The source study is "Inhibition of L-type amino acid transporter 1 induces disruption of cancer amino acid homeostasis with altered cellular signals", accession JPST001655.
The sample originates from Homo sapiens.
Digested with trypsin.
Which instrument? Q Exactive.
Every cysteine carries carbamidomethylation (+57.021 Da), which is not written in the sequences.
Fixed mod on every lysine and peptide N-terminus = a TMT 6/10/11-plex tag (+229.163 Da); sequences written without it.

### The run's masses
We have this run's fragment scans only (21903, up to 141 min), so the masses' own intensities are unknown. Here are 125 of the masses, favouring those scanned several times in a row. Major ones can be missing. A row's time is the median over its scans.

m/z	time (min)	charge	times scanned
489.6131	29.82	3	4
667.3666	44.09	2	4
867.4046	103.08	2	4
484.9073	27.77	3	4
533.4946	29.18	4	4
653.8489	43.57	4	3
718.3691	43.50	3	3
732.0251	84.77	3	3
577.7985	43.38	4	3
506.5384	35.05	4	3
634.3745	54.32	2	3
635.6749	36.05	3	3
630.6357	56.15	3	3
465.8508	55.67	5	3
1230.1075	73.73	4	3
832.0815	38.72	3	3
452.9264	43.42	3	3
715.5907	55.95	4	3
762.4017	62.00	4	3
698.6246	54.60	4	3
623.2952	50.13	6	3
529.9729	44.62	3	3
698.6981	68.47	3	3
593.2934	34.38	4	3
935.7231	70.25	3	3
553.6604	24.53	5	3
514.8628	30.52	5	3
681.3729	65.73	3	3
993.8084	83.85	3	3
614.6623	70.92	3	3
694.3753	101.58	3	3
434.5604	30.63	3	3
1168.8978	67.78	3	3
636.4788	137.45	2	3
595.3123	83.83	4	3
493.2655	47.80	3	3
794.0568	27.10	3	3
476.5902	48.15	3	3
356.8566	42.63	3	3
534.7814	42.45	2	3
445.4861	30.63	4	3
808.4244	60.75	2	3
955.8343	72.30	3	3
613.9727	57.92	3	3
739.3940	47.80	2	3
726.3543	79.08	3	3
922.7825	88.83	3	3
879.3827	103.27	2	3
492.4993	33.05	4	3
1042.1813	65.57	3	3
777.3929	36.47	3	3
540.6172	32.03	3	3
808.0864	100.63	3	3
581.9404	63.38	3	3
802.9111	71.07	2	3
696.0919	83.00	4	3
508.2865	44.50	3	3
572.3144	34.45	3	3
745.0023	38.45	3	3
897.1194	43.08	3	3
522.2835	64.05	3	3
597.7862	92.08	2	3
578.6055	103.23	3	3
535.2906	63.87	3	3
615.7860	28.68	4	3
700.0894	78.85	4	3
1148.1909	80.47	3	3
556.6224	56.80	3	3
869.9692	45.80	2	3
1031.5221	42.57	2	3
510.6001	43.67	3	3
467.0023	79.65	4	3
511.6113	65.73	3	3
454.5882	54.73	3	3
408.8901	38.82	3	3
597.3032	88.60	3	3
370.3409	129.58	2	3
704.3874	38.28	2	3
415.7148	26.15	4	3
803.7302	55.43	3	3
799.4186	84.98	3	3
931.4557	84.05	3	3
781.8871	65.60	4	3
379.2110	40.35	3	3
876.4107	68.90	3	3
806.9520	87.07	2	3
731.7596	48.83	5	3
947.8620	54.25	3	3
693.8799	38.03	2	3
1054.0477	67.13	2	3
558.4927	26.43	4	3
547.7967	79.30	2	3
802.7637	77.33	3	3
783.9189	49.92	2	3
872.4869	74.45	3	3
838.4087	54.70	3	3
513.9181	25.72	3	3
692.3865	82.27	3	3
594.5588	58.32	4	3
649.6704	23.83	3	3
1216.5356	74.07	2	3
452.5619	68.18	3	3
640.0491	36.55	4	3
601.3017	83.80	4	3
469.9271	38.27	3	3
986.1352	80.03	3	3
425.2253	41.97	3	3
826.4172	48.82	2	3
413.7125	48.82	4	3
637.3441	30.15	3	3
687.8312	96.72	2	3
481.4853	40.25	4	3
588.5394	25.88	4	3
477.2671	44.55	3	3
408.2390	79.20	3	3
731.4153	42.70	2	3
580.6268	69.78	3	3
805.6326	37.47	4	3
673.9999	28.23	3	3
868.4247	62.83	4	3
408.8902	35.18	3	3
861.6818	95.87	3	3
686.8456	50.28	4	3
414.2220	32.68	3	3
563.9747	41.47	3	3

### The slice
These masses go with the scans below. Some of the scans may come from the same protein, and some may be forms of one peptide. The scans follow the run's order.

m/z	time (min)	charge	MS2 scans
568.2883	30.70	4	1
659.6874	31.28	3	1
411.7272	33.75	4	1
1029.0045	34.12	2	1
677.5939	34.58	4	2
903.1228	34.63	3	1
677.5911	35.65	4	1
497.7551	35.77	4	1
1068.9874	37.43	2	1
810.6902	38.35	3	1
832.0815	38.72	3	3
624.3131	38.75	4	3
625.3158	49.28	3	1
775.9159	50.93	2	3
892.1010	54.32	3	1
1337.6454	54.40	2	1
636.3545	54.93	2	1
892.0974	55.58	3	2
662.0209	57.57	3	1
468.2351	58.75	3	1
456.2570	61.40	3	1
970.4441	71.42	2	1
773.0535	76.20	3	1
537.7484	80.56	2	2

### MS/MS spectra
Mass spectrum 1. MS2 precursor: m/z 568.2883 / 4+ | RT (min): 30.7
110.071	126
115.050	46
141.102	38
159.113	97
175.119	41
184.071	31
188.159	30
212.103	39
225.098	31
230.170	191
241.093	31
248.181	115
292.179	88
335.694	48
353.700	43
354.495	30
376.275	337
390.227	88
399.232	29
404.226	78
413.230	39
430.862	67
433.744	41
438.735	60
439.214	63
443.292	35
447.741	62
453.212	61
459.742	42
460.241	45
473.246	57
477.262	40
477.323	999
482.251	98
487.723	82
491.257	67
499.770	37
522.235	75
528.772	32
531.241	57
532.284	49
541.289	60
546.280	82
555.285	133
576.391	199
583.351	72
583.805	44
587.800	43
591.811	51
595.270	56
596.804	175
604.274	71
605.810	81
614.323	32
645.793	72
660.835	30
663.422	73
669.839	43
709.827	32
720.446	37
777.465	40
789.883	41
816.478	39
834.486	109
Identified fragments: imm. H 110.071; GG internal 115.050; SH internal 225.098; cleaved tag 230.170; b4-H3PO4++ 292.179; b5-H3PO4++ 335.694; y1+ 376.275; b6-H3PO4++ 404.226; b2+ 443.292; b7-H3PO4++ 447.741; b6++ 453.212; y2+ 477.323; b7-H2O++ 487.723; b8-H3PO4++ 491.257; b8-H2O++ 531.241; b9-H3PO4++ 555.285; y3+ 576.391; b4-H3PO4+ 583.351; b9-H2O++ 595.270; b9++ 604.274; b10-H3PO4++ 605.810; b10-H2O++ 645.793; y4+ 663.422; b11-H3PO4++ 669.839; b11-H2O++ 709.827; y5+ 720.446; y6+ 777.465; y7-H2O+ 816.478; y7+ 834.486
Match: GRAS(+79.97)SHSSQTQGGGSVTK (95%)

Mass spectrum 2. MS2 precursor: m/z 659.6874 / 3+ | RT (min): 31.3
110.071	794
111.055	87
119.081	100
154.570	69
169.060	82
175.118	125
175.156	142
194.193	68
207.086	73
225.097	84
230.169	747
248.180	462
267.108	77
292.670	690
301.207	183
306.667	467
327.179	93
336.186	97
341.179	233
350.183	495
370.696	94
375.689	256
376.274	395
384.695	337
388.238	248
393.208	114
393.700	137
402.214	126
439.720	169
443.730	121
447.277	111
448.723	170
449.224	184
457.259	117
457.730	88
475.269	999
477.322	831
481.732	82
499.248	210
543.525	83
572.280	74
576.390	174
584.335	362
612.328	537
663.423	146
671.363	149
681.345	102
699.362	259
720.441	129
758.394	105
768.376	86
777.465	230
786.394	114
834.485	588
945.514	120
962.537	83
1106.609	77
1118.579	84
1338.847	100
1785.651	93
Relative to scan 1, this peptide measures about 293.08 Da lighter. Shared peaks include that scan's y1+, y2+, y3+, y4+, y5+, y6+ and y7+. Shifted by that mass, divided by the ion's charge: that scan's b6++ to 306.667 (b4++ here), b9++ to 457.730 (b7++ here).
Identified fragments: imm. H 110.071; SH-H2O internal 207.086; SH internal 225.097; cleaved tag 230.169; b1+ 301.207; b4++ 306.667; b5-H2O++ 341.179; b5++ 350.183; y1+ 376.274; b6-H2O++ 384.695; b2+ 388.238; b6++ 393.700; a3+ 447.277; b7-H2O++ 448.723; b7-H2O++ iso1 449.224; b3-H2O+ 457.259; b7++ 457.730; b3+ 475.269; y2+ 477.322; b8-H2O++ 499.248; b9++ 572.280; y3+ 576.390; a4+ 584.335; b4+ 612.328; y4+ 663.423; a5+ 671.363; b5-H2O+ 681.345; b5+ 699.362; y5+ 720.441; a6+ 758.394; b6-H2O+ 768.376; y6+ 777.465; b6+ 786.394; y7+ 834.485; y8-NH3+ 945.514; y8+ 962.537
Match: ASSHSSQTQGGGSVTK (99%)

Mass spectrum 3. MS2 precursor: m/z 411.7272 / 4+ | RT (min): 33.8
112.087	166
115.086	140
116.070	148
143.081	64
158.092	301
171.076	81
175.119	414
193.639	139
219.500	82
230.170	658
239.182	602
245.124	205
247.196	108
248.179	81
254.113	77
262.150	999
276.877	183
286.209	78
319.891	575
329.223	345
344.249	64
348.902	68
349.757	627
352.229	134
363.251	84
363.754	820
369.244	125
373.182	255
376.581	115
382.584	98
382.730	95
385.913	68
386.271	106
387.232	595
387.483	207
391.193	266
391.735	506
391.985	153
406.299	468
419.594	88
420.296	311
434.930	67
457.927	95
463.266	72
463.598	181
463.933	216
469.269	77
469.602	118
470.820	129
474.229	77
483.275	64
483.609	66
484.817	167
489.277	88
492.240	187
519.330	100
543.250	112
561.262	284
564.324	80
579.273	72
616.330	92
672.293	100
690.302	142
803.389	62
Identified fragments: imm. R-NH3 112.087; y1-NH3+ 158.092; y1+ 175.119; b1++ 193.639; cleaved tag 230.170; y2-NH3+ 245.124; y2+ 262.150; b3+++ 286.209; b4+++ 329.223; b2-NH3++ 363.754; y3-H2O+ 373.182; b1+ 386.271; prec-H3PO4++++ 387.232; prec-H3PO4++++ iso1 387.483; y3+ 391.193; b3-NH3++ 420.296; y4-H2O+ 474.229; b4-NH3++ 484.817; y4+ 492.240; y5-H3PO4+ 561.262; y6-H3PO4+ 690.302; y7-H3PO4+ 803.389
Match: RKLES(+79.97)TESR (90%) or RKLEST(+79.97)ESR (5%)

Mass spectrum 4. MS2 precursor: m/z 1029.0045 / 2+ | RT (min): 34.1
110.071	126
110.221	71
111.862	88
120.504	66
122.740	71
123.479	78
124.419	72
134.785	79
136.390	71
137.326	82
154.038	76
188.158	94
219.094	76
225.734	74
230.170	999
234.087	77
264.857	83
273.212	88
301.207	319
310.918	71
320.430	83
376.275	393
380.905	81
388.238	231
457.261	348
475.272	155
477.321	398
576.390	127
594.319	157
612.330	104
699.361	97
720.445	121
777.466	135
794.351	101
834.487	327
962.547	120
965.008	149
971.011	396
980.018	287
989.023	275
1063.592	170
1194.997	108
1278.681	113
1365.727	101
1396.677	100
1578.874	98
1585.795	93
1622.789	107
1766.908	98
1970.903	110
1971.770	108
Relative to scan 2, the neutral mass is about 79.95 Da heavier. The peaks in common include scan 2's b5+, y1+, y2+, y3+, y5+, y6+, y7+ and y8+.
Identified fragments: imm. H 110.071; cleaved tag 230.170; a1+ 273.212; b1+ 301.207; y1+ 376.275; b2+ 388.238; b3-H2O+ 457.261; b3+ 475.272; y2+ 477.321; y3+ 576.390; b4-H2O+ 594.319; b4+ 612.330; b5+ 699.361; y5+ 720.445; y6+ 777.466; y7+ 834.487; y8+ 962.547; prec-H3PO4++ 980.018; y9+ 1063.592
Match: ASSHSS(+79.97)QTQGGGSVTK (65%) or ASSHS(+79.97)SQTQGGGSVTK (30%)

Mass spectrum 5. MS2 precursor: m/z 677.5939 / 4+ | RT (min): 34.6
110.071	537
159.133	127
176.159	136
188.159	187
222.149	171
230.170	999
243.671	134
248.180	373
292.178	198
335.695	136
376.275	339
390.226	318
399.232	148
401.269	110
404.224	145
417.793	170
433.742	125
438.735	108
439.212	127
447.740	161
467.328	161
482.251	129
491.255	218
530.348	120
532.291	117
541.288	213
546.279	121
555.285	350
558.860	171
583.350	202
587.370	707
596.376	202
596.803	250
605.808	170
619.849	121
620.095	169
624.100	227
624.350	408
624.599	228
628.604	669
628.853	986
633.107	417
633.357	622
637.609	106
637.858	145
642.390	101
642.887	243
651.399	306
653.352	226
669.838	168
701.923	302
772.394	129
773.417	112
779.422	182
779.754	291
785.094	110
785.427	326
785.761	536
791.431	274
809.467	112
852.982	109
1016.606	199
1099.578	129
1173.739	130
Identified fragments: imm. H 110.071; b2++ 222.149; cleaved tag 230.170; b4-H3PO4++ 292.178; b5-H3PO4++ 335.695; y1+ 376.275; b6-H3PO4++ 404.224; y3++ 417.793; b7-H3PO4++ 447.740; y4++ 467.328; b8-H3PO4++ 491.255; y6-H3PO4++ 530.348; b9-H3PO4++ 555.285; y7-H3PO4++ 558.860; b4-H3PO4+ 583.350; y8-H3PO4++ 587.370; b10-H3PO4++ 605.808; y9-H3PO4++ 651.399; b11-H3PO4++ 669.838; y10-H3PO4++ 701.923; y12-H3PO4++ 809.467; y13-H3PO4++ 852.982; y8-H3PO4+ 1173.739
Match: GRAS(+79.97)SHSSQTQGGGS(+79.97)VTKK (90%) or GRASS(+79.97)HSSQTQGGGS(+79.97)VTKK (5%)

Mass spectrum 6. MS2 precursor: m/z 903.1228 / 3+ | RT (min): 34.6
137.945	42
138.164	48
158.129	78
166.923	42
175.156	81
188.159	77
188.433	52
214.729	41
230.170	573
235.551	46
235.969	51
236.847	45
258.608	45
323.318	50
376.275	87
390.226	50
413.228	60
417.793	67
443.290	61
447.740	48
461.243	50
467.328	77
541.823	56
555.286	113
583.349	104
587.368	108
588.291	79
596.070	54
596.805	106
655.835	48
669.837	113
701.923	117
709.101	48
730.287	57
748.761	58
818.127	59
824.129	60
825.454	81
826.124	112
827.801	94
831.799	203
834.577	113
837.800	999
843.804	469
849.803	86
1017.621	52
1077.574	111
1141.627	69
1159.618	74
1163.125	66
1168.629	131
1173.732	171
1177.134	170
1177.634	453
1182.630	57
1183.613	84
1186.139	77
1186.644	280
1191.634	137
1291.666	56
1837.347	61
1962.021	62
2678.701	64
Same neutral mass as scan 5, at another charge and at about the same time. A modification may sit on another residue here, which would move the fragments between the two sites. Shared peaks include that scan's y1+, y3++ and y4++.
Identified fragments: cleaved tag 230.170; y1+ 376.275; b6++ 413.228; y3++ 417.793; b2+ 443.290; b7-H3PO4++ 447.740; y4++ 467.328; y5-H2O++ 541.823; b9-H3PO4++ 555.286; b4-H2O+ 583.349; y8-H3PO4++ 587.368; b11-H3PO4++ 669.837; y10-H3PO4++ 701.923; b6+ 825.454; y3+ 834.577; y8-H3PO4+ 1173.732
Match: GRASSHS(+79.97)SQTQGGGS(+79.97)VTKK (85%) or something else (15%)

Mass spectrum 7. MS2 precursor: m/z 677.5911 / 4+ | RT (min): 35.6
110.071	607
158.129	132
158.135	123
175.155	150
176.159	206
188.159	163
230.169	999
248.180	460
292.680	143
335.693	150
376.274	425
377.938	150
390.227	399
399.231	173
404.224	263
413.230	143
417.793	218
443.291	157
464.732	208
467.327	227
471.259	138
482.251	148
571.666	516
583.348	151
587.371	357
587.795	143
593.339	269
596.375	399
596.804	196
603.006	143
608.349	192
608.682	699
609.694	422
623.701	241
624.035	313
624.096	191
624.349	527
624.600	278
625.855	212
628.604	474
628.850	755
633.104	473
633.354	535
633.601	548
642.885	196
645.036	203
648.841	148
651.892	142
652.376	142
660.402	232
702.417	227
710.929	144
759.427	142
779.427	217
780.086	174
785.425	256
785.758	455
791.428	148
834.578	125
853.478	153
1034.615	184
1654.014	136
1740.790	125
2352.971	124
Identified fragments: imm. H 110.071; cleaved tag 230.169; b5-H3PO4++ 335.693; y1+ 376.274; b6-H3PO4++ 404.224; y3++ 417.793; b2+ 443.291; y4++ 467.327; b4-H2O+ 583.348; y8-H2O++ 587.371; y8++ 596.375; y9-NH3++ 651.892; y9++ 660.402; y10-NH3++ 702.417; y10++ 710.929; y3+ 834.578
Match: GRASS(+79.97)HS(+79.97)SQTQGGGSVTKK (35%) or GRAS(+79.97)SHS(+79.97)SQTQGGGSVTKK (25%) or GRASS(+79.97)HSS(+79.97)QTQGGGSVTKK (15%) or GRAS(+79.97)SHSS(+79.97)QTQGGGSVTKK (10%)

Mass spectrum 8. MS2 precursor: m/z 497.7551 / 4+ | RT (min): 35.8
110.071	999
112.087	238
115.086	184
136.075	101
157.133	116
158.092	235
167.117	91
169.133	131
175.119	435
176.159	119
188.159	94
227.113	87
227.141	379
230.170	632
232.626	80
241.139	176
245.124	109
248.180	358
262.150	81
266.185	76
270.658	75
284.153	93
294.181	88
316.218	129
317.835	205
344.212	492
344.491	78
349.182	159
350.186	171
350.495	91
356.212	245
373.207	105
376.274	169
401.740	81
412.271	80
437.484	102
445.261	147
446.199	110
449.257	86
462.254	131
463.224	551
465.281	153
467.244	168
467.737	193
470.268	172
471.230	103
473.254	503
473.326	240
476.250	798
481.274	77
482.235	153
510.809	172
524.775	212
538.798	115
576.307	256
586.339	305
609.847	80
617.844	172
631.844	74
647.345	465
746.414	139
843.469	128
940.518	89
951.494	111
Identified fragments: imm. H 110.071; imm. R-NH3 112.087; cleaved tag 230.170; a1+ 316.218; b1+ 344.212; y3++ 350.186; y1+ 376.274; y5-H3PO4++ 401.740; a2+ 445.261; b6-H2O++ 467.244; b6-NH3++ 467.737; y6-H3PO4++ 470.268; b2+ 473.254; b6++ 476.250; y7-H3PO4++ 538.798; b3+ 586.339; b6+ 951.494
Match: NELPMHHNSS(+79.97)RK (65%) or NELPMHHNS(+79.97)SRK (35%)

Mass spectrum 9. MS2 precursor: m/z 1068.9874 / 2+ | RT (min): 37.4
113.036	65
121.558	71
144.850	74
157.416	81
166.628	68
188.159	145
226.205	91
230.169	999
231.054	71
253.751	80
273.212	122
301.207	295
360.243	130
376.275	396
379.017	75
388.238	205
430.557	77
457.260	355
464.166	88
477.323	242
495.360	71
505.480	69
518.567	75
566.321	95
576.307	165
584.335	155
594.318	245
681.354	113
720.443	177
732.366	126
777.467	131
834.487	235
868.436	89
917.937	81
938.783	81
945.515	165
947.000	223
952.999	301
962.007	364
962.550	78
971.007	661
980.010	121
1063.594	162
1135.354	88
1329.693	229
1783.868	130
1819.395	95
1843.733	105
Relative to scan 1, the neutral mass is about 133.16 Da lighter. Shared peaks include scan 1's y1+, y2+, y5+, y6+ and y7+.
Identified fragments: cleaved tag 230.169; a1+ 273.212; b1+ 301.207; a2+ 360.243; y1+ 376.275; b2+ 388.238; b3-H3PO4+ 457.260; y2+ 477.323; b4-H3PO4+ 594.318; b5-H3PO4+ 681.354; y5+ 720.443; y6+ 777.467; y7+ 834.487; y8-NH3+ 945.515; y8+ 962.550; y9+ 1063.594
Match: ASS(+79.97)HSS(+79.97)QTQGGGSVTK (65%) or ASSHS(+79.97)S(+79.97)QTQGGGSVTK (25%) or ASS(+79.97)HS(+79.97)SQTQGGGSVTK (5%)

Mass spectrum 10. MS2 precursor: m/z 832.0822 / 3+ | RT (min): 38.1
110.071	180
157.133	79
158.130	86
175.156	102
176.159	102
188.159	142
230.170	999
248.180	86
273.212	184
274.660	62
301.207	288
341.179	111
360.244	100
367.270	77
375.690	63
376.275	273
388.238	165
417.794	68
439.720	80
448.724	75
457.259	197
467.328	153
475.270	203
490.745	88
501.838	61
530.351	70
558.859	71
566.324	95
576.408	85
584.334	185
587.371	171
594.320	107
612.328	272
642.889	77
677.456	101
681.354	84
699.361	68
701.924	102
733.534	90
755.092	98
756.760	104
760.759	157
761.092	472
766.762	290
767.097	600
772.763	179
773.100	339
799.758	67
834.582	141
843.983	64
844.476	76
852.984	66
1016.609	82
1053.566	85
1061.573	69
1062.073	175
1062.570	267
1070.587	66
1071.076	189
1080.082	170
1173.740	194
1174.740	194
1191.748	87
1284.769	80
Compared with scan 5, this peptide measures about 213.12 Da lighter. The peaks in common include scan 5's y1+, y3++ and y4++.
Identified fragments: imm. H 110.071; cleaved tag 230.170; a1+ 273.212; b1+ 301.207; b5-H2O++ 341.179; a2+ 360.244; y2++ 367.270; y1+ 376.275; b2+ 388.238; y3++ 417.794; b7-H3PO4++ 448.724; b3-H2O+ 457.259; y4++ 467.328; b3+ 475.270; y5-H3PO4++ 501.838; y6-H3PO4++ 530.351; y7-H3PO4++ 558.859; a4+ 584.334; y8-H3PO4++ 587.371; b4-H2O+ 594.320; b4+ 612.328; b5-H2O+ 681.354; b5+ 699.361; y10-H3PO4++ 701.924; y2+ 733.534; y3+ 834.582; y8-H3PO4+ 1173.740; y8-H3PO4+ iso1 1174.740
Match: ASSHSS(+79.97)QTQGGGS(+79.97)VTKK (70%) or ASSHS(+79.97)SQTQGGGS(+79.97)VTKK (25%)

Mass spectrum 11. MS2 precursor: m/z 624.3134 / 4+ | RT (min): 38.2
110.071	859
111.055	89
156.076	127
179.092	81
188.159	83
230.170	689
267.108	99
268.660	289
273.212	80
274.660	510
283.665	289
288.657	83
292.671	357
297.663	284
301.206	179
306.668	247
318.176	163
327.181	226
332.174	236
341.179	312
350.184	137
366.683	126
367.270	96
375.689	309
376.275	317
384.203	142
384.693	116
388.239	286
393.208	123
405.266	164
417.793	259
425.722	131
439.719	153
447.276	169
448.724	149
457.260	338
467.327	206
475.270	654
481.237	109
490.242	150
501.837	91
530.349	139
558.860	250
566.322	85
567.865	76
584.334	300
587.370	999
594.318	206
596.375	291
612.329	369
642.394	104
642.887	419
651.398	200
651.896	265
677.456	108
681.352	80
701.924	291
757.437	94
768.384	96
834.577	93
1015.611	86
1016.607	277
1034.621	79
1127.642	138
Relative to scan 5, the neutral mass is about 213.12 Da lighter. Shared peaks include scan 5's y1+, y3++ and y4++.
Identified fragments: imm. H 110.071; cleaved tag 230.170; a1+ 273.212; b4-H2O++ 297.663; b1+ 301.206; b4++ 306.668; b5-H2O++ 341.179; b5++ 350.184; y2++ 367.270; y1+ 376.275; b6-H3PO4++ 384.693; b2+ 388.239; y3++ 417.793; a3+ 447.276; b7-H3PO4++ 448.724; b3-H2O+ 457.260; y4++ 467.327; b3+ 475.270; y5-H3PO4++ 501.837; y6-H3PO4++ 530.349; y7-H3PO4++ 558.860; a4+ 584.334; y8-H3PO4++ 587.370; b4-H2O+ 594.318; b4+ 612.329; y9-H3PO4++ 651.398; y9-H3PO4++ iso1 651.896; b5-H2O+ 681.352; y10-H3PO4++ 701.924; b6-H3PO4+ 768.384; y3+ 834.577
Match: ASSHSS(+79.97)QTQGGGS(+79.97)VTKK (70%) or ASSHS(+79.97)SQTQGGGS(+79.97)VTKK (30%)

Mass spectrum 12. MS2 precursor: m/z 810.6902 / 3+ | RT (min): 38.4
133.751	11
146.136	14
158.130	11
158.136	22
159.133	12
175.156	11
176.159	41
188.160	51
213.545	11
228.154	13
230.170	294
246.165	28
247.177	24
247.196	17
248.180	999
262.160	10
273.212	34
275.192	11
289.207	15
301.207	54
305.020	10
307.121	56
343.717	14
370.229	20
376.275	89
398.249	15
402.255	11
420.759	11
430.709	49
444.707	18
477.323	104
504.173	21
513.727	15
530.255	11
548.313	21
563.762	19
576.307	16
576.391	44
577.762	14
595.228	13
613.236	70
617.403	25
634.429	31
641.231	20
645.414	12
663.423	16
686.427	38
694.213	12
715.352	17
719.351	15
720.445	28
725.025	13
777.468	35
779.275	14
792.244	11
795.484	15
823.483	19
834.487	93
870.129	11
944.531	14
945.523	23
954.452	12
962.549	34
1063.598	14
Identified fragments: cleaved tag 230.170; y1+ 376.275; y2+ 477.323; y3+ 576.391; y4-H2O+ 645.414; y4+ 663.423; y5+ 720.445; y6+ 777.468; y7+ 834.487; y8-H2O+ 944.531; y8-NH3+ 945.523; y8+ 962.549; y9+ 1063.598
Match: GRASS(+79.97)HS(+79.97)S(+79.97)QTQGGGSVTK (25%) or GRAS(+79.97)S(+79.97)HS(+79.97)SQTQGGGSVTK (25%) or GRAS(+79.97)SHS(+79.97)S(+79.97)QTQGGGSVTK (20%) or GRAS(+79.97)S(+79.97)HSS(+79.97)QTQGGGSVTK (15%) or something else (15%)

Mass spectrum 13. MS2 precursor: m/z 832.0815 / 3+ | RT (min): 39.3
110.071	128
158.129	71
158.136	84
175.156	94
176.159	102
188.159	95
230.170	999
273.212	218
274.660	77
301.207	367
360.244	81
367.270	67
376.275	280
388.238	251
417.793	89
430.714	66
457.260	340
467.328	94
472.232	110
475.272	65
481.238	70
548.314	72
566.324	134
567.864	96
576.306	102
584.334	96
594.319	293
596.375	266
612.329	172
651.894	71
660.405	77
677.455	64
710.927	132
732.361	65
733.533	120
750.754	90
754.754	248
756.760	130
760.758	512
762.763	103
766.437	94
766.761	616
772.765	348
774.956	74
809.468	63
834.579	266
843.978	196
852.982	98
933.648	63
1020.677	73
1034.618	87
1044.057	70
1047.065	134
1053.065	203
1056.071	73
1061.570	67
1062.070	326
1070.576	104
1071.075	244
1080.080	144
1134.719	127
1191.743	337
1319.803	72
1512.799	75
Against scan 5, this peptide measures about 213.12 Da lighter. Recurring here: scan 5's y1+, y3++ and y4++.
Identified fragments: imm. H 110.071; cleaved tag 230.170; a1+ 273.212; b1+ 301.207; a2+ 360.244; y2++ 367.270; y1+ 376.275; b2+ 388.238; y3++ 417.793; b3-H2O+ 457.260; y4++ 467.328; b3+ 475.272; y7++ 567.864; a4+ 584.334; b4-H2O+ 594.319; y8++ 596.375; b4+ 612.329; y9-NH3++ 651.894; y9++ 660.405; y10++ 710.927; y2+ 733.533; y11-NH3++ 766.437; y11++ 774.956; y12-H3PO4++ 809.468; y3+ 834.579; y4+ 933.648; y5+ 1020.677; y7+ 1134.719; y8+ 1191.743; y9+ 1319.803
Match: ASSHS(+79.97)S(+79.97)QTQGGGSVTKK (95%)

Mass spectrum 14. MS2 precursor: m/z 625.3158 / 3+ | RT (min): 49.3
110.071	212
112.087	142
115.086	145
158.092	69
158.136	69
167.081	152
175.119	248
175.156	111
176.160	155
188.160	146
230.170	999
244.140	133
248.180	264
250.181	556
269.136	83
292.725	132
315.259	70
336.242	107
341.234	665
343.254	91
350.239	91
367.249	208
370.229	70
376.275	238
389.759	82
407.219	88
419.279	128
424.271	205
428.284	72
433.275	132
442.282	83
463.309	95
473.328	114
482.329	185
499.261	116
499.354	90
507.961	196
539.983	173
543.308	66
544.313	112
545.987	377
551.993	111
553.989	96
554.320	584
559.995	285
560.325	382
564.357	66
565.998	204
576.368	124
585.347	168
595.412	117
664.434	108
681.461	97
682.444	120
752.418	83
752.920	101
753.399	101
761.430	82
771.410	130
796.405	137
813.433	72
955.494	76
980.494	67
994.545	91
Identified fragments: imm. R-NH3 112.087; y1-NH3+ 158.092; y1+ 175.119; cleaved tag 230.170; y2-H3PO4+ 244.140; b2++ 250.181; a1+ 315.259; b4-H3PO4++ 341.234; b1+ 343.254; b5-H3PO4++ 389.759; y7-H3PO4++ 407.219; b6-H3PO4++ 433.275; b2-NH3+ 482.329; y9-H3PO4++ 499.261; b2+ 499.354; b3-NH3+ 595.412; b4-H3PO4+ 681.461; b4-H2O+ 761.430; y7-H3PO4+ 813.433
Match: LRLS(+79.97)PSPTSQRS(+79.97)R (35%) or LRLSPS(+79.97)PTSQRS(+79.97)R (15%) or something else (50%)

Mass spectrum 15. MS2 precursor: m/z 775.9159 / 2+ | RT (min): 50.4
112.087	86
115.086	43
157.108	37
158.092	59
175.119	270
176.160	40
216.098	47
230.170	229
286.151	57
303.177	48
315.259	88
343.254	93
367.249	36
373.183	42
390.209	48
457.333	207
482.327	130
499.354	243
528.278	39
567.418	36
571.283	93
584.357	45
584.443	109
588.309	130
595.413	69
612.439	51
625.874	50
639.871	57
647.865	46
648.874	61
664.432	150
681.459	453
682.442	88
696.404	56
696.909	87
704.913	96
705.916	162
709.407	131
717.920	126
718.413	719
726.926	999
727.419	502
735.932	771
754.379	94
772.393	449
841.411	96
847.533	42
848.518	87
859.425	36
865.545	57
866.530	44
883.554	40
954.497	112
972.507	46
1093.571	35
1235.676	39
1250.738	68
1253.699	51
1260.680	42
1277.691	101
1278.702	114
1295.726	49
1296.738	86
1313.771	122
Identified fragments: imm. R-NH3 112.087; y1-H2O+ 157.108; y1-NH3+ 158.092; y1+ 175.119; SQ internal 216.098; cleaved tag 230.170; y2-NH3+ 286.151; y2+ 303.177; a1+ 315.259; b1+ 343.254; y3-NH3+ 373.183; y3+ 390.209; b2-NH3+ 482.327; b2+ 499.354; y5-NH3+ 571.283; a3+ 584.443; y5+ 588.309; b3-NH3+ 595.413; b3+ 612.439; b10-H3PO4++ 639.871; b4-H3PO4+ 681.459; prec-H3PO4++ 726.926; y7-H2O+ 754.379; y7+ 772.393; y8-H3PO4+ 841.411; b6-H3PO4+ 865.545; y9-H3PO4+ 954.497
Match: LRLS(+79.97)PSPTSQR (98%)

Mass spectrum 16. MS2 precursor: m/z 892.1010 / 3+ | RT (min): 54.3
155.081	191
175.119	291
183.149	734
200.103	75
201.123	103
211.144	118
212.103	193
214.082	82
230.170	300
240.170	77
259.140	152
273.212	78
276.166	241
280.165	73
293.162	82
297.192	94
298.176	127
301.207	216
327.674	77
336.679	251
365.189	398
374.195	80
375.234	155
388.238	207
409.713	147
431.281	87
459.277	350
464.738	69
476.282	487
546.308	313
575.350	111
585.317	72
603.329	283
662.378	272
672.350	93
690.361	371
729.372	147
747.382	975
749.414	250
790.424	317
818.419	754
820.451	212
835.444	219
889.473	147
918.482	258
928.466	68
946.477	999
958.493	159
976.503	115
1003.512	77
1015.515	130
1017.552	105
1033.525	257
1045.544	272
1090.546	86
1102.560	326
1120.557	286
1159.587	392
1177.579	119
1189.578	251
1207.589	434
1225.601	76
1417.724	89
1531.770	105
Identified fragments: GP internal 155.081; y1+ 175.119; PI-CO internal 183.149; AQ internal 200.103; IS internal 201.123; PI internal 211.144; GGP internal 212.103; cleaved tag 230.170; y2-NH3+ 259.140; a1+ 273.212; y2+ 276.166; PIS-H2O internal 280.165; PIS internal 298.176; b1+ 301.207; y3+ 375.234; b2+ 388.238; a3+ 431.281; b3+ 459.277; y4+ 476.282; b4+ 546.308; y5+ 575.350; b5-H2O+ 585.317; b5+ 603.329; y6+ 662.378; b6-H2O+ 672.350; b6+ 690.361; b7-H2O+ 729.372; b7+ 747.382; y7+ 749.414; a8+ 790.424; b8+ 818.419; y8+ 820.451; y9-H3PO4+ 889.473; a9+ 918.482; b9-H2O+ 928.466; b9+ 946.477; y10-H3PO4+ 976.503; a10+ 1017.552; y11-H3PO4+ 1033.525; b10+ 1045.544; b11+ 1102.560; y12-H3PO4+ 1120.557; b12+ 1159.587; y13-H3PO4+ 1207.589; y15-H3PO4+ 1417.724; y17-H3PO4+ 1531.770
Match: ASASGSGAQVGGPISSGSS(+79.97)ASSVTVTR (90%) or ASASGSGAQVGGPISSGS(+79.97)SASSVTVTR (5%)

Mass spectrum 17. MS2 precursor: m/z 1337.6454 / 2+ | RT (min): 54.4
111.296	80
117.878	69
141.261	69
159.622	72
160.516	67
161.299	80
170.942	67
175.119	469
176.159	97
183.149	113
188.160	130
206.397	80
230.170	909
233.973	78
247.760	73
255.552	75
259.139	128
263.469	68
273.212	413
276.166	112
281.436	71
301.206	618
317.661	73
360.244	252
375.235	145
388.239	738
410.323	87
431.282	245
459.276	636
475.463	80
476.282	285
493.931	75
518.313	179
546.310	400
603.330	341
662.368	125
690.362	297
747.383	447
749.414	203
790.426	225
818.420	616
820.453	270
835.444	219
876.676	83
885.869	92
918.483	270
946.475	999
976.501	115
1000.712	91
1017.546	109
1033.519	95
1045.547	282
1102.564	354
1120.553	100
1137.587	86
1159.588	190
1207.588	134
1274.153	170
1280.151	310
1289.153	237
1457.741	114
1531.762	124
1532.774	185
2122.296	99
Same neutral mass as scan 16, at another charge and at about the same time. Shared peaks include scan 16's b11+, b12+, y1+, y2+, y3+, y4+, y7+ and y8+.
Identified fragments: y1+ 175.119; cleaved tag 230.170; y2-NH3+ 259.139; a1+ 273.212; y2+ 276.166; b1+ 301.206; a2+ 360.244; y3+ 375.235; b2+ 388.239; a3+ 431.282; b3+ 459.276; y4+ 476.282; a4+ 518.313; b4+ 546.310; b5+ 603.330; a6+ 662.368; b6+ 690.362; b7+ 747.383; y7+ 749.414; a8+ 790.426; b8+ 818.420; y8+ 820.453; a9+ 918.483; b9+ 946.475; y10-H3PO4+ 976.501; a10+ 1017.546; y11-H3PO4+ 1033.519; b10+ 1045.547; b11+ 1102.564; y12-H3PO4+ 1120.553; b12+ 1159.588; y13-H3PO4+ 1207.588; y17-H3PO4+ 1531.762; y17-H3PO4+ iso1 1532.774
Match: ASASGSGAQVGGPISSGSS(+79.97)ASSVTVTR (65%) or ASASGSGAQVGGPISSGS(+79.97)SASSVTVTR (30%)

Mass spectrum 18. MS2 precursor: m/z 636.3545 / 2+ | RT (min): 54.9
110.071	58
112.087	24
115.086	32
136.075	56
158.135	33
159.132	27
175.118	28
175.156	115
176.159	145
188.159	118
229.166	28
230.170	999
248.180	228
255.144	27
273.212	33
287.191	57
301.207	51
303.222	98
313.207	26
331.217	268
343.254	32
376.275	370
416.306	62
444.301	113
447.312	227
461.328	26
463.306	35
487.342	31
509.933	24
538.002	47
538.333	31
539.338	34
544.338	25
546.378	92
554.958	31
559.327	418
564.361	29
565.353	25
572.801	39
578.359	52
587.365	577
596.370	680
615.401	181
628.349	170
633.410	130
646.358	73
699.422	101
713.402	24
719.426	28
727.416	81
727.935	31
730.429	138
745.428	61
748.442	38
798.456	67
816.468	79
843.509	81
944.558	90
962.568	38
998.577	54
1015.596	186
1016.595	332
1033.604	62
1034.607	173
Identified fragments: cleaved tag 230.170; a1+ 303.222; b1+ 331.217; y1+ 376.275; a2+ 416.306; b2+ 444.301; y2+ 447.312; y3+ 546.378; b3+ 559.327; prec-H3PO4++ 587.365; y4-H3PO4+ 615.401; b4-H3PO4+ 628.349; b5-H3PO4+ 727.416; y5-H3PO4+ 730.429; b6-H3PO4+ 798.456; y6-H3PO4+ 843.509
Match: TLDS(+79.97)VAK (99%)

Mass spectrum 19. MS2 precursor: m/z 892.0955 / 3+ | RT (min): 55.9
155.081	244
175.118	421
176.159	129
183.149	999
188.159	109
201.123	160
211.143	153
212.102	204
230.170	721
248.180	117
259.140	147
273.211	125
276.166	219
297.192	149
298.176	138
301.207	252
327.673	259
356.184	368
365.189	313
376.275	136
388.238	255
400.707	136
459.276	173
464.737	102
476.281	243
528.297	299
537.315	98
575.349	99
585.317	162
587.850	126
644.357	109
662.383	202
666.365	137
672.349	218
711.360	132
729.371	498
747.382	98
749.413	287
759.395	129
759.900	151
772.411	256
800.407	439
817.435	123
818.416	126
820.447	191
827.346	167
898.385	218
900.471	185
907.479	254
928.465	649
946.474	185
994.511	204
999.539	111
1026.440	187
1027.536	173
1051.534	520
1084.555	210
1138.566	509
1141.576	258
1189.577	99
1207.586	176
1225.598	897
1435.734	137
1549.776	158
The same precursor as scan 16, but 2 min later. A modification may sit on another residue here, which would move the fragments between the two sites. Recurring here: scan 16's b3+, y1+, y2+, y4+, y5+, y6+, y7+ and y8+.
Identified fragments: GP internal 155.081; y1+ 175.118; PI-CO internal 183.149; IS internal 201.123; PI internal 211.143; GGP internal 212.102; cleaved tag 230.170; y2-NH3+ 259.140; a1+ 273.211; y2+ 276.166; PIS internal 298.176; b1+ 301.207; b2+ 388.238; b3+ 459.276; y4+ 476.281; b4-H3PO4+ 528.297; y5+ 575.349; b5-H3PO4+ 585.317; y6+ 662.383; b6-H3PO4+ 672.349; b7-H3PO4+ 729.371; y7+ 749.413; b8-H3PO4+ 800.407; y8+ 820.447; b7+ 827.346; b8+ 898.385; y9+ 907.479; b9-H3PO4+ 928.465; y10+ 994.511; b9+ 1026.440; b10-H3PO4+ 1027.536; y11+ 1051.534; b11-H3PO4+ 1084.555; y12+ 1138.566; b12-H3PO4+ 1141.576; y13-H2O+ 1207.586; y13+ 1225.598; y15+ 1435.734; y17+ 1549.776
Match: ASAS(+79.97)GSGAQVGGPISSGSSASSVTVTR (75%) or ASASGS(+79.97)GAQVGGPISSGSSASSVTVTR (15%)

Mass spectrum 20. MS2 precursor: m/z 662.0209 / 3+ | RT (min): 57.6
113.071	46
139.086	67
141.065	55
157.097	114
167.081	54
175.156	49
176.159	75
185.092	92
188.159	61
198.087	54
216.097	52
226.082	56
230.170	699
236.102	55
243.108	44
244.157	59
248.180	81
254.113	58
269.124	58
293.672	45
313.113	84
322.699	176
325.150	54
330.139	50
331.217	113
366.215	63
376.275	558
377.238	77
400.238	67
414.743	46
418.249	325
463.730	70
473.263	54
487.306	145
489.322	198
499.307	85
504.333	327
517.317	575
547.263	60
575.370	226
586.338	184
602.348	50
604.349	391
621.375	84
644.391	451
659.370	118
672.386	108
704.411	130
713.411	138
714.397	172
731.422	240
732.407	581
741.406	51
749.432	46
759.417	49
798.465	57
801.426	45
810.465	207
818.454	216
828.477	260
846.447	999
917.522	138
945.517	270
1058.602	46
Identified fragments: PS-CO internal 157.097; PS-H2O internal 167.081; PS internal 185.092; SQ-H2O internal 198.087; SQ internal 216.097; cleaved tag 230.170; QN internal 243.108; y2-NH3++ 244.157; y4-H3PO4++ 322.699; SQN internal 330.139; b1+ 331.217; y5-H3PO4++ 366.215; y1+ 376.275; b2-H2O+ 400.238; y6-H3PO4++ 414.743; b2+ 418.249; y6++ 463.730; y2-NH3+ 487.306; a3+ 489.322; b3-H2O+ 499.307; y2+ 504.333; b3+ 517.317; y3+ 575.370; b4-H2O+ 586.338; b4+ 604.349; y4-H3PO4+ 644.391; a5+ 704.411; b5-H2O+ 714.397; y5-H3PO4+ 731.422; b5+ 732.407; a6+ 818.454; y6-H3PO4+ 828.477; b6+ 846.447; a7+ 917.522; b7+ 945.517; b8+ 1058.602
Match: TSVSQNVIPSS(+79.97)AQK (90%) or TSVSQNVIPS(+79.97)SAQK (5%)

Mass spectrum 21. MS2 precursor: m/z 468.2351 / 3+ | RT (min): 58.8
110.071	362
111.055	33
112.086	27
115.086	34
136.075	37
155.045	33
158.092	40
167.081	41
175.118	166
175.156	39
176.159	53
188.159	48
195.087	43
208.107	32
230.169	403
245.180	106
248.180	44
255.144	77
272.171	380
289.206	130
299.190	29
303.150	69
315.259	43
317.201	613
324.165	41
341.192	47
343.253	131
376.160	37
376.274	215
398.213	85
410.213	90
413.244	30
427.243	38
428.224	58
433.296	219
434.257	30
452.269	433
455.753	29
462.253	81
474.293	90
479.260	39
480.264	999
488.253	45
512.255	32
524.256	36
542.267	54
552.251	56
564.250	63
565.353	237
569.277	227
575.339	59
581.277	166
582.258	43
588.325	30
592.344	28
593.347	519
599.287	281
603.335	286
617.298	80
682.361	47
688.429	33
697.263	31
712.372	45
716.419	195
Identified fragments: imm. R-NH3 112.086; imm. Y 136.075; y1-NH3+ 158.092; y1+ 175.118; cleaved tag 230.169; y2-NH3+ 255.144; y2+ 272.171; a1+ 289.206; b1+ 317.201; y3-H3PO4+ 341.192; y4-H3PO4+ 428.224; a2+ 452.269; b2-H2O+ 462.253; b2+ 480.264; y5-H3PO4+ 542.267; a3+ 565.353; b3-H2O+ 575.339; b3+ 593.347; y6-H3PO4+ 599.287; y6+ 697.263; y7-H3PO4+ 712.372
Match: SYLLGNSS(+79.97)PR (95%)

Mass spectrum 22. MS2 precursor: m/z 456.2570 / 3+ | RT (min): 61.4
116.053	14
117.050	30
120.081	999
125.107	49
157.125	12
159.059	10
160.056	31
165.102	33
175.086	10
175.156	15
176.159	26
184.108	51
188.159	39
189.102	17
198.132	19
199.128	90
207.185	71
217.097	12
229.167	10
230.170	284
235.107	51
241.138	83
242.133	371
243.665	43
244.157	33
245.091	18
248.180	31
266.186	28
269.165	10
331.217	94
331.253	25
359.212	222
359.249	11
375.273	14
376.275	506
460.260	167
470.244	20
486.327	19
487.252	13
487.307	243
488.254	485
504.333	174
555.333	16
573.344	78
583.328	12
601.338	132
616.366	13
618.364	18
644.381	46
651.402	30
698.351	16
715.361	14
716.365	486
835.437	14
Identified fragments: imm. F 120.081; cleaved tag 230.170; y2-NH3++ 244.157; a1+ 331.217; b1+ 359.212; y1-NH3+ 359.249; y1+ 376.275; a2+ 460.260; b2-H2O+ 470.244; y2-NH3+ 487.307; b2+ 488.254; y2+ 504.333; a3+ 573.344; b3-H2O+ 583.328; b3+ 601.338; y3+ 651.402; b4-H2O+ 698.351; b4+ 716.365
Match: EELDFQK (99%)

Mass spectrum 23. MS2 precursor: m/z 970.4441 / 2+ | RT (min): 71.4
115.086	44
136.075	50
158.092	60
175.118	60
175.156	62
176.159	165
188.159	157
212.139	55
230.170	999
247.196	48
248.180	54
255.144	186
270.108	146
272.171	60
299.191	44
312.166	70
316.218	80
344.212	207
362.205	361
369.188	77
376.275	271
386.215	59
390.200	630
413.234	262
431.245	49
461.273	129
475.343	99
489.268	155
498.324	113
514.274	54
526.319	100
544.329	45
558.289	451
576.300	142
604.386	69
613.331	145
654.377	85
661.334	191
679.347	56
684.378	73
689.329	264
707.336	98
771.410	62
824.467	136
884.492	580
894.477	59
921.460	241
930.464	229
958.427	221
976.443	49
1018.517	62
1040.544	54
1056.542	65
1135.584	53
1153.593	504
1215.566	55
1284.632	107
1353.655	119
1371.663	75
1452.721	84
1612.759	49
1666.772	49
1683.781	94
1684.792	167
Identified fragments: y1-NH3+ 158.092; y1+ 175.118; cleaved tag 230.170; y2-NH3+ 255.144; PGD internal 270.108; y2+ 272.171; y3-NH3+ 312.166; a1+ 362.205; y4-NH3+ 369.188; y4+ 386.215; b1+ 390.200; a2+ 461.273; b2+ 489.268; y5+ 514.274; b3-H3PO4+ 558.289; y7+ 684.378; b4-H3PO4+ 689.329; y8+ 771.410; y9+ 884.492; prec-H3PO4++ 921.460; b7-H3PO4+ 958.427; y11+ 1056.542; y12-H2O+ 1135.584; y12+ 1153.593; b10-H3PO4+ 1215.566; y13+ 1284.632; y14-H3PO4+ 1353.655; y15-H3PO4+ 1452.721
Match: CVS(+79.97)MPGDISGLQGGPR (99%)

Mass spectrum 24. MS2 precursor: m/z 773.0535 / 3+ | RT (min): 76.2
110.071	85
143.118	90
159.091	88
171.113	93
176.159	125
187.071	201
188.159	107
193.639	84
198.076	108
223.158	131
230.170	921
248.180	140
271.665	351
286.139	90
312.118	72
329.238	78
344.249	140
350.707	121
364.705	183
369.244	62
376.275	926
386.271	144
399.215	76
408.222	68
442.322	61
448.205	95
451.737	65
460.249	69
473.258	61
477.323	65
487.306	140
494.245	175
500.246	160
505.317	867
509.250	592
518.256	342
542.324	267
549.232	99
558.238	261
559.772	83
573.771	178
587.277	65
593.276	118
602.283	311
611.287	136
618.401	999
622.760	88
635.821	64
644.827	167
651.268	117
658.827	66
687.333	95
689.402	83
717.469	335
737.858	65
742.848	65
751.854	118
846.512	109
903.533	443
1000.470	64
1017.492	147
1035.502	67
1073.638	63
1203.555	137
Identified fragments: GI-CO internal 143.118; imm. W 159.091; GI internal 171.113; EG internal 187.071; b1++ 193.639; cleaved tag 230.170; b3-H3PO4++ 271.665; GEV internal 286.139; b4-H3PO4++ 364.705; y1+ 376.275; b1+ 386.271; b5-H3PO4++ 408.222; b5-H2O++ 448.205; b6-H3PO4++ 451.737; y2-H2O+ 487.306; y2+ 505.317; b7-H3PO4++ 509.250; b3-H3PO4+ 542.324; b7-H2O++ 549.232; b7++ 558.238; b8-H3PO4++ 573.771; b9-H3PO4++ 602.283; y3+ 618.401; b8++ 622.760; b9++ 651.268; b10-H3PO4++ 658.827; b11-H3PO4++ 687.333; y4+ 717.469; b12-H3PO4++ 751.854; y5+ 846.512; y6+ 903.533; b7-H3PO4+ 1017.492; y8+ 1073.638; b9-H3PO4+ 1203.555
Match: RSS(+79.97)WSSDEGIGEVLEK (80%) or RS(+79.97)SWSSDEGIGEVLEK (15%)

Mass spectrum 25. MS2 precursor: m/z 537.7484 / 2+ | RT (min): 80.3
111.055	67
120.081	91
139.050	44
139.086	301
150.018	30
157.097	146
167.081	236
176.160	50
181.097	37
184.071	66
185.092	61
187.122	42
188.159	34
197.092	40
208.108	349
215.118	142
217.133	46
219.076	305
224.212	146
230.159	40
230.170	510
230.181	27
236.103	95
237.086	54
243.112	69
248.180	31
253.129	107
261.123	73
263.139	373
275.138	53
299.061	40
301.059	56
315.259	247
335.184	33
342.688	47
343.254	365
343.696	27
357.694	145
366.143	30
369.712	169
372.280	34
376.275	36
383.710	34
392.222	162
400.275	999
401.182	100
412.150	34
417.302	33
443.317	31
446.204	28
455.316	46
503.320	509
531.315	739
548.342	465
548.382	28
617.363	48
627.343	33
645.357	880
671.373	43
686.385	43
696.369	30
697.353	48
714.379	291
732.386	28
Identified fragments: imm. F 120.081; cleaved tag 230.170; y2+ 263.139; a1+ 315.259; b1+ 343.254; a2+ 372.280; b2+ 400.275; y4-H3PO4+ 446.204; a3+ 503.320; b3+ 531.315; a4+ 617.363; b4-H2O+ 627.343; b4+ 645.357; b5-H3PO4+ 714.379
Match: LGMNS(+79.97)PF (99%)

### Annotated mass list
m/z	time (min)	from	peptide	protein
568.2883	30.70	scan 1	GRAS(+79.97)SHSSQTQGGGSVTK	LMNA
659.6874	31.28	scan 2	ASSHSSQTQGGGSVTK	LMNA
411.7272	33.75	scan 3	RKLES(+79.97)TESR (site uncertain)	LMNA
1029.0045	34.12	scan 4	ASSHSS(+79.97)QTQGGGSVTK (site uncertain)	LMNA
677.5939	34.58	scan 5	GRAS(+79.97)SHSSQTQGGGS(+79.97)VTKK (site uncertain)	LMNA
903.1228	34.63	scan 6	GRASSHS(+79.97)SQTQGGGS(+79.97)VTKK	LMNA
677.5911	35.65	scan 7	GRASS(+79.97)HS(+79.97)SQTQGGGSVTKK (site uncertain)	LMNA
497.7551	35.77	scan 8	NELPMHHNSS(+79.97)RK (site uncertain)	CENPC
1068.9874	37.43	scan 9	ASS(+79.97)HSS(+79.97)QTQGGGSVTK (site uncertain)	LMNA
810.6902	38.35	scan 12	GRASS(+79.97)HS(+79.97)S(+79.97)QTQGGGSVTK (site uncertain)	LMNA
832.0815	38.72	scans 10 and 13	ASSHS(+79.97)S(+79.97)QTQGGGSVTKK	LMNA
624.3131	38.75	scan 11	ASSHSS(+79.97)QTQGGGS(+79.97)VTKK (site uncertain)	LMNA
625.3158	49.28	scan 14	LRLS(+79.97)PSPTSQRS(+79.97)R (only a guess)	LMNA, if the peptide is right
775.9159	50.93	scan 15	LRLS(+79.97)PSPTSQR	LMNA
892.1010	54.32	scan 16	ASASGSGAQVGGPISSGSS(+79.97)ASSVTVTR (site uncertain)	LMNA
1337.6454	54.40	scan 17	ASASGSGAQVGGPISSGSS(+79.97)ASSVTVTR (site uncertain)	LMNA
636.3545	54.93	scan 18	TLDS(+79.97)VAK	LMNA
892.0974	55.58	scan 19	ASAS(+79.97)GSGAQVGGPISSGSSASSVTVTR (site uncertain)	LMNA
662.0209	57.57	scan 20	TSVSQNVIPSS(+79.97)AQK (site uncertain)	CENPC
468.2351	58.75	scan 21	SYLLGNSS(+79.97)PR	LMNA
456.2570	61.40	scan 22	EELDFQK	LMNA
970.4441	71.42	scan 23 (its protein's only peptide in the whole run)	CVS(+79.97)MPGDISGLQGGPR	PNPLA6 (rests on one peptide)
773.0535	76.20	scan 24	RSS(+79.97)WSSDEGIGEVLEK (site uncertain)	TMEM94
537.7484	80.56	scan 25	LGMNS(+79.97)PF	TMEM94

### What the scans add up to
- Scans 1, 2, 3, 4, 5, 6, 7, 9, 10, 11, 12, 13, 15, 16, 17, 18, 19, 21 and 22: 10 peptides of Prelamin-A/C (LMNA, P02545). These scans cover residues 91-97, 202-208, 387-397, 400-427, 598-624 and 645-654 of its 664 residues. Scan 14 may belong here too.
- Scans 8 and 20: 2 peptides of Centromere protein C (CENPC, Q03188). These scans cover residues 167-180 and 548-559 of its 943 residues.
- Scans 24 and 25: 2 peptides of Transmembrane protein 94 (TMEM94, Q12767). These scans cover residues 796-811 and 1350-1356 of its 1356 residues.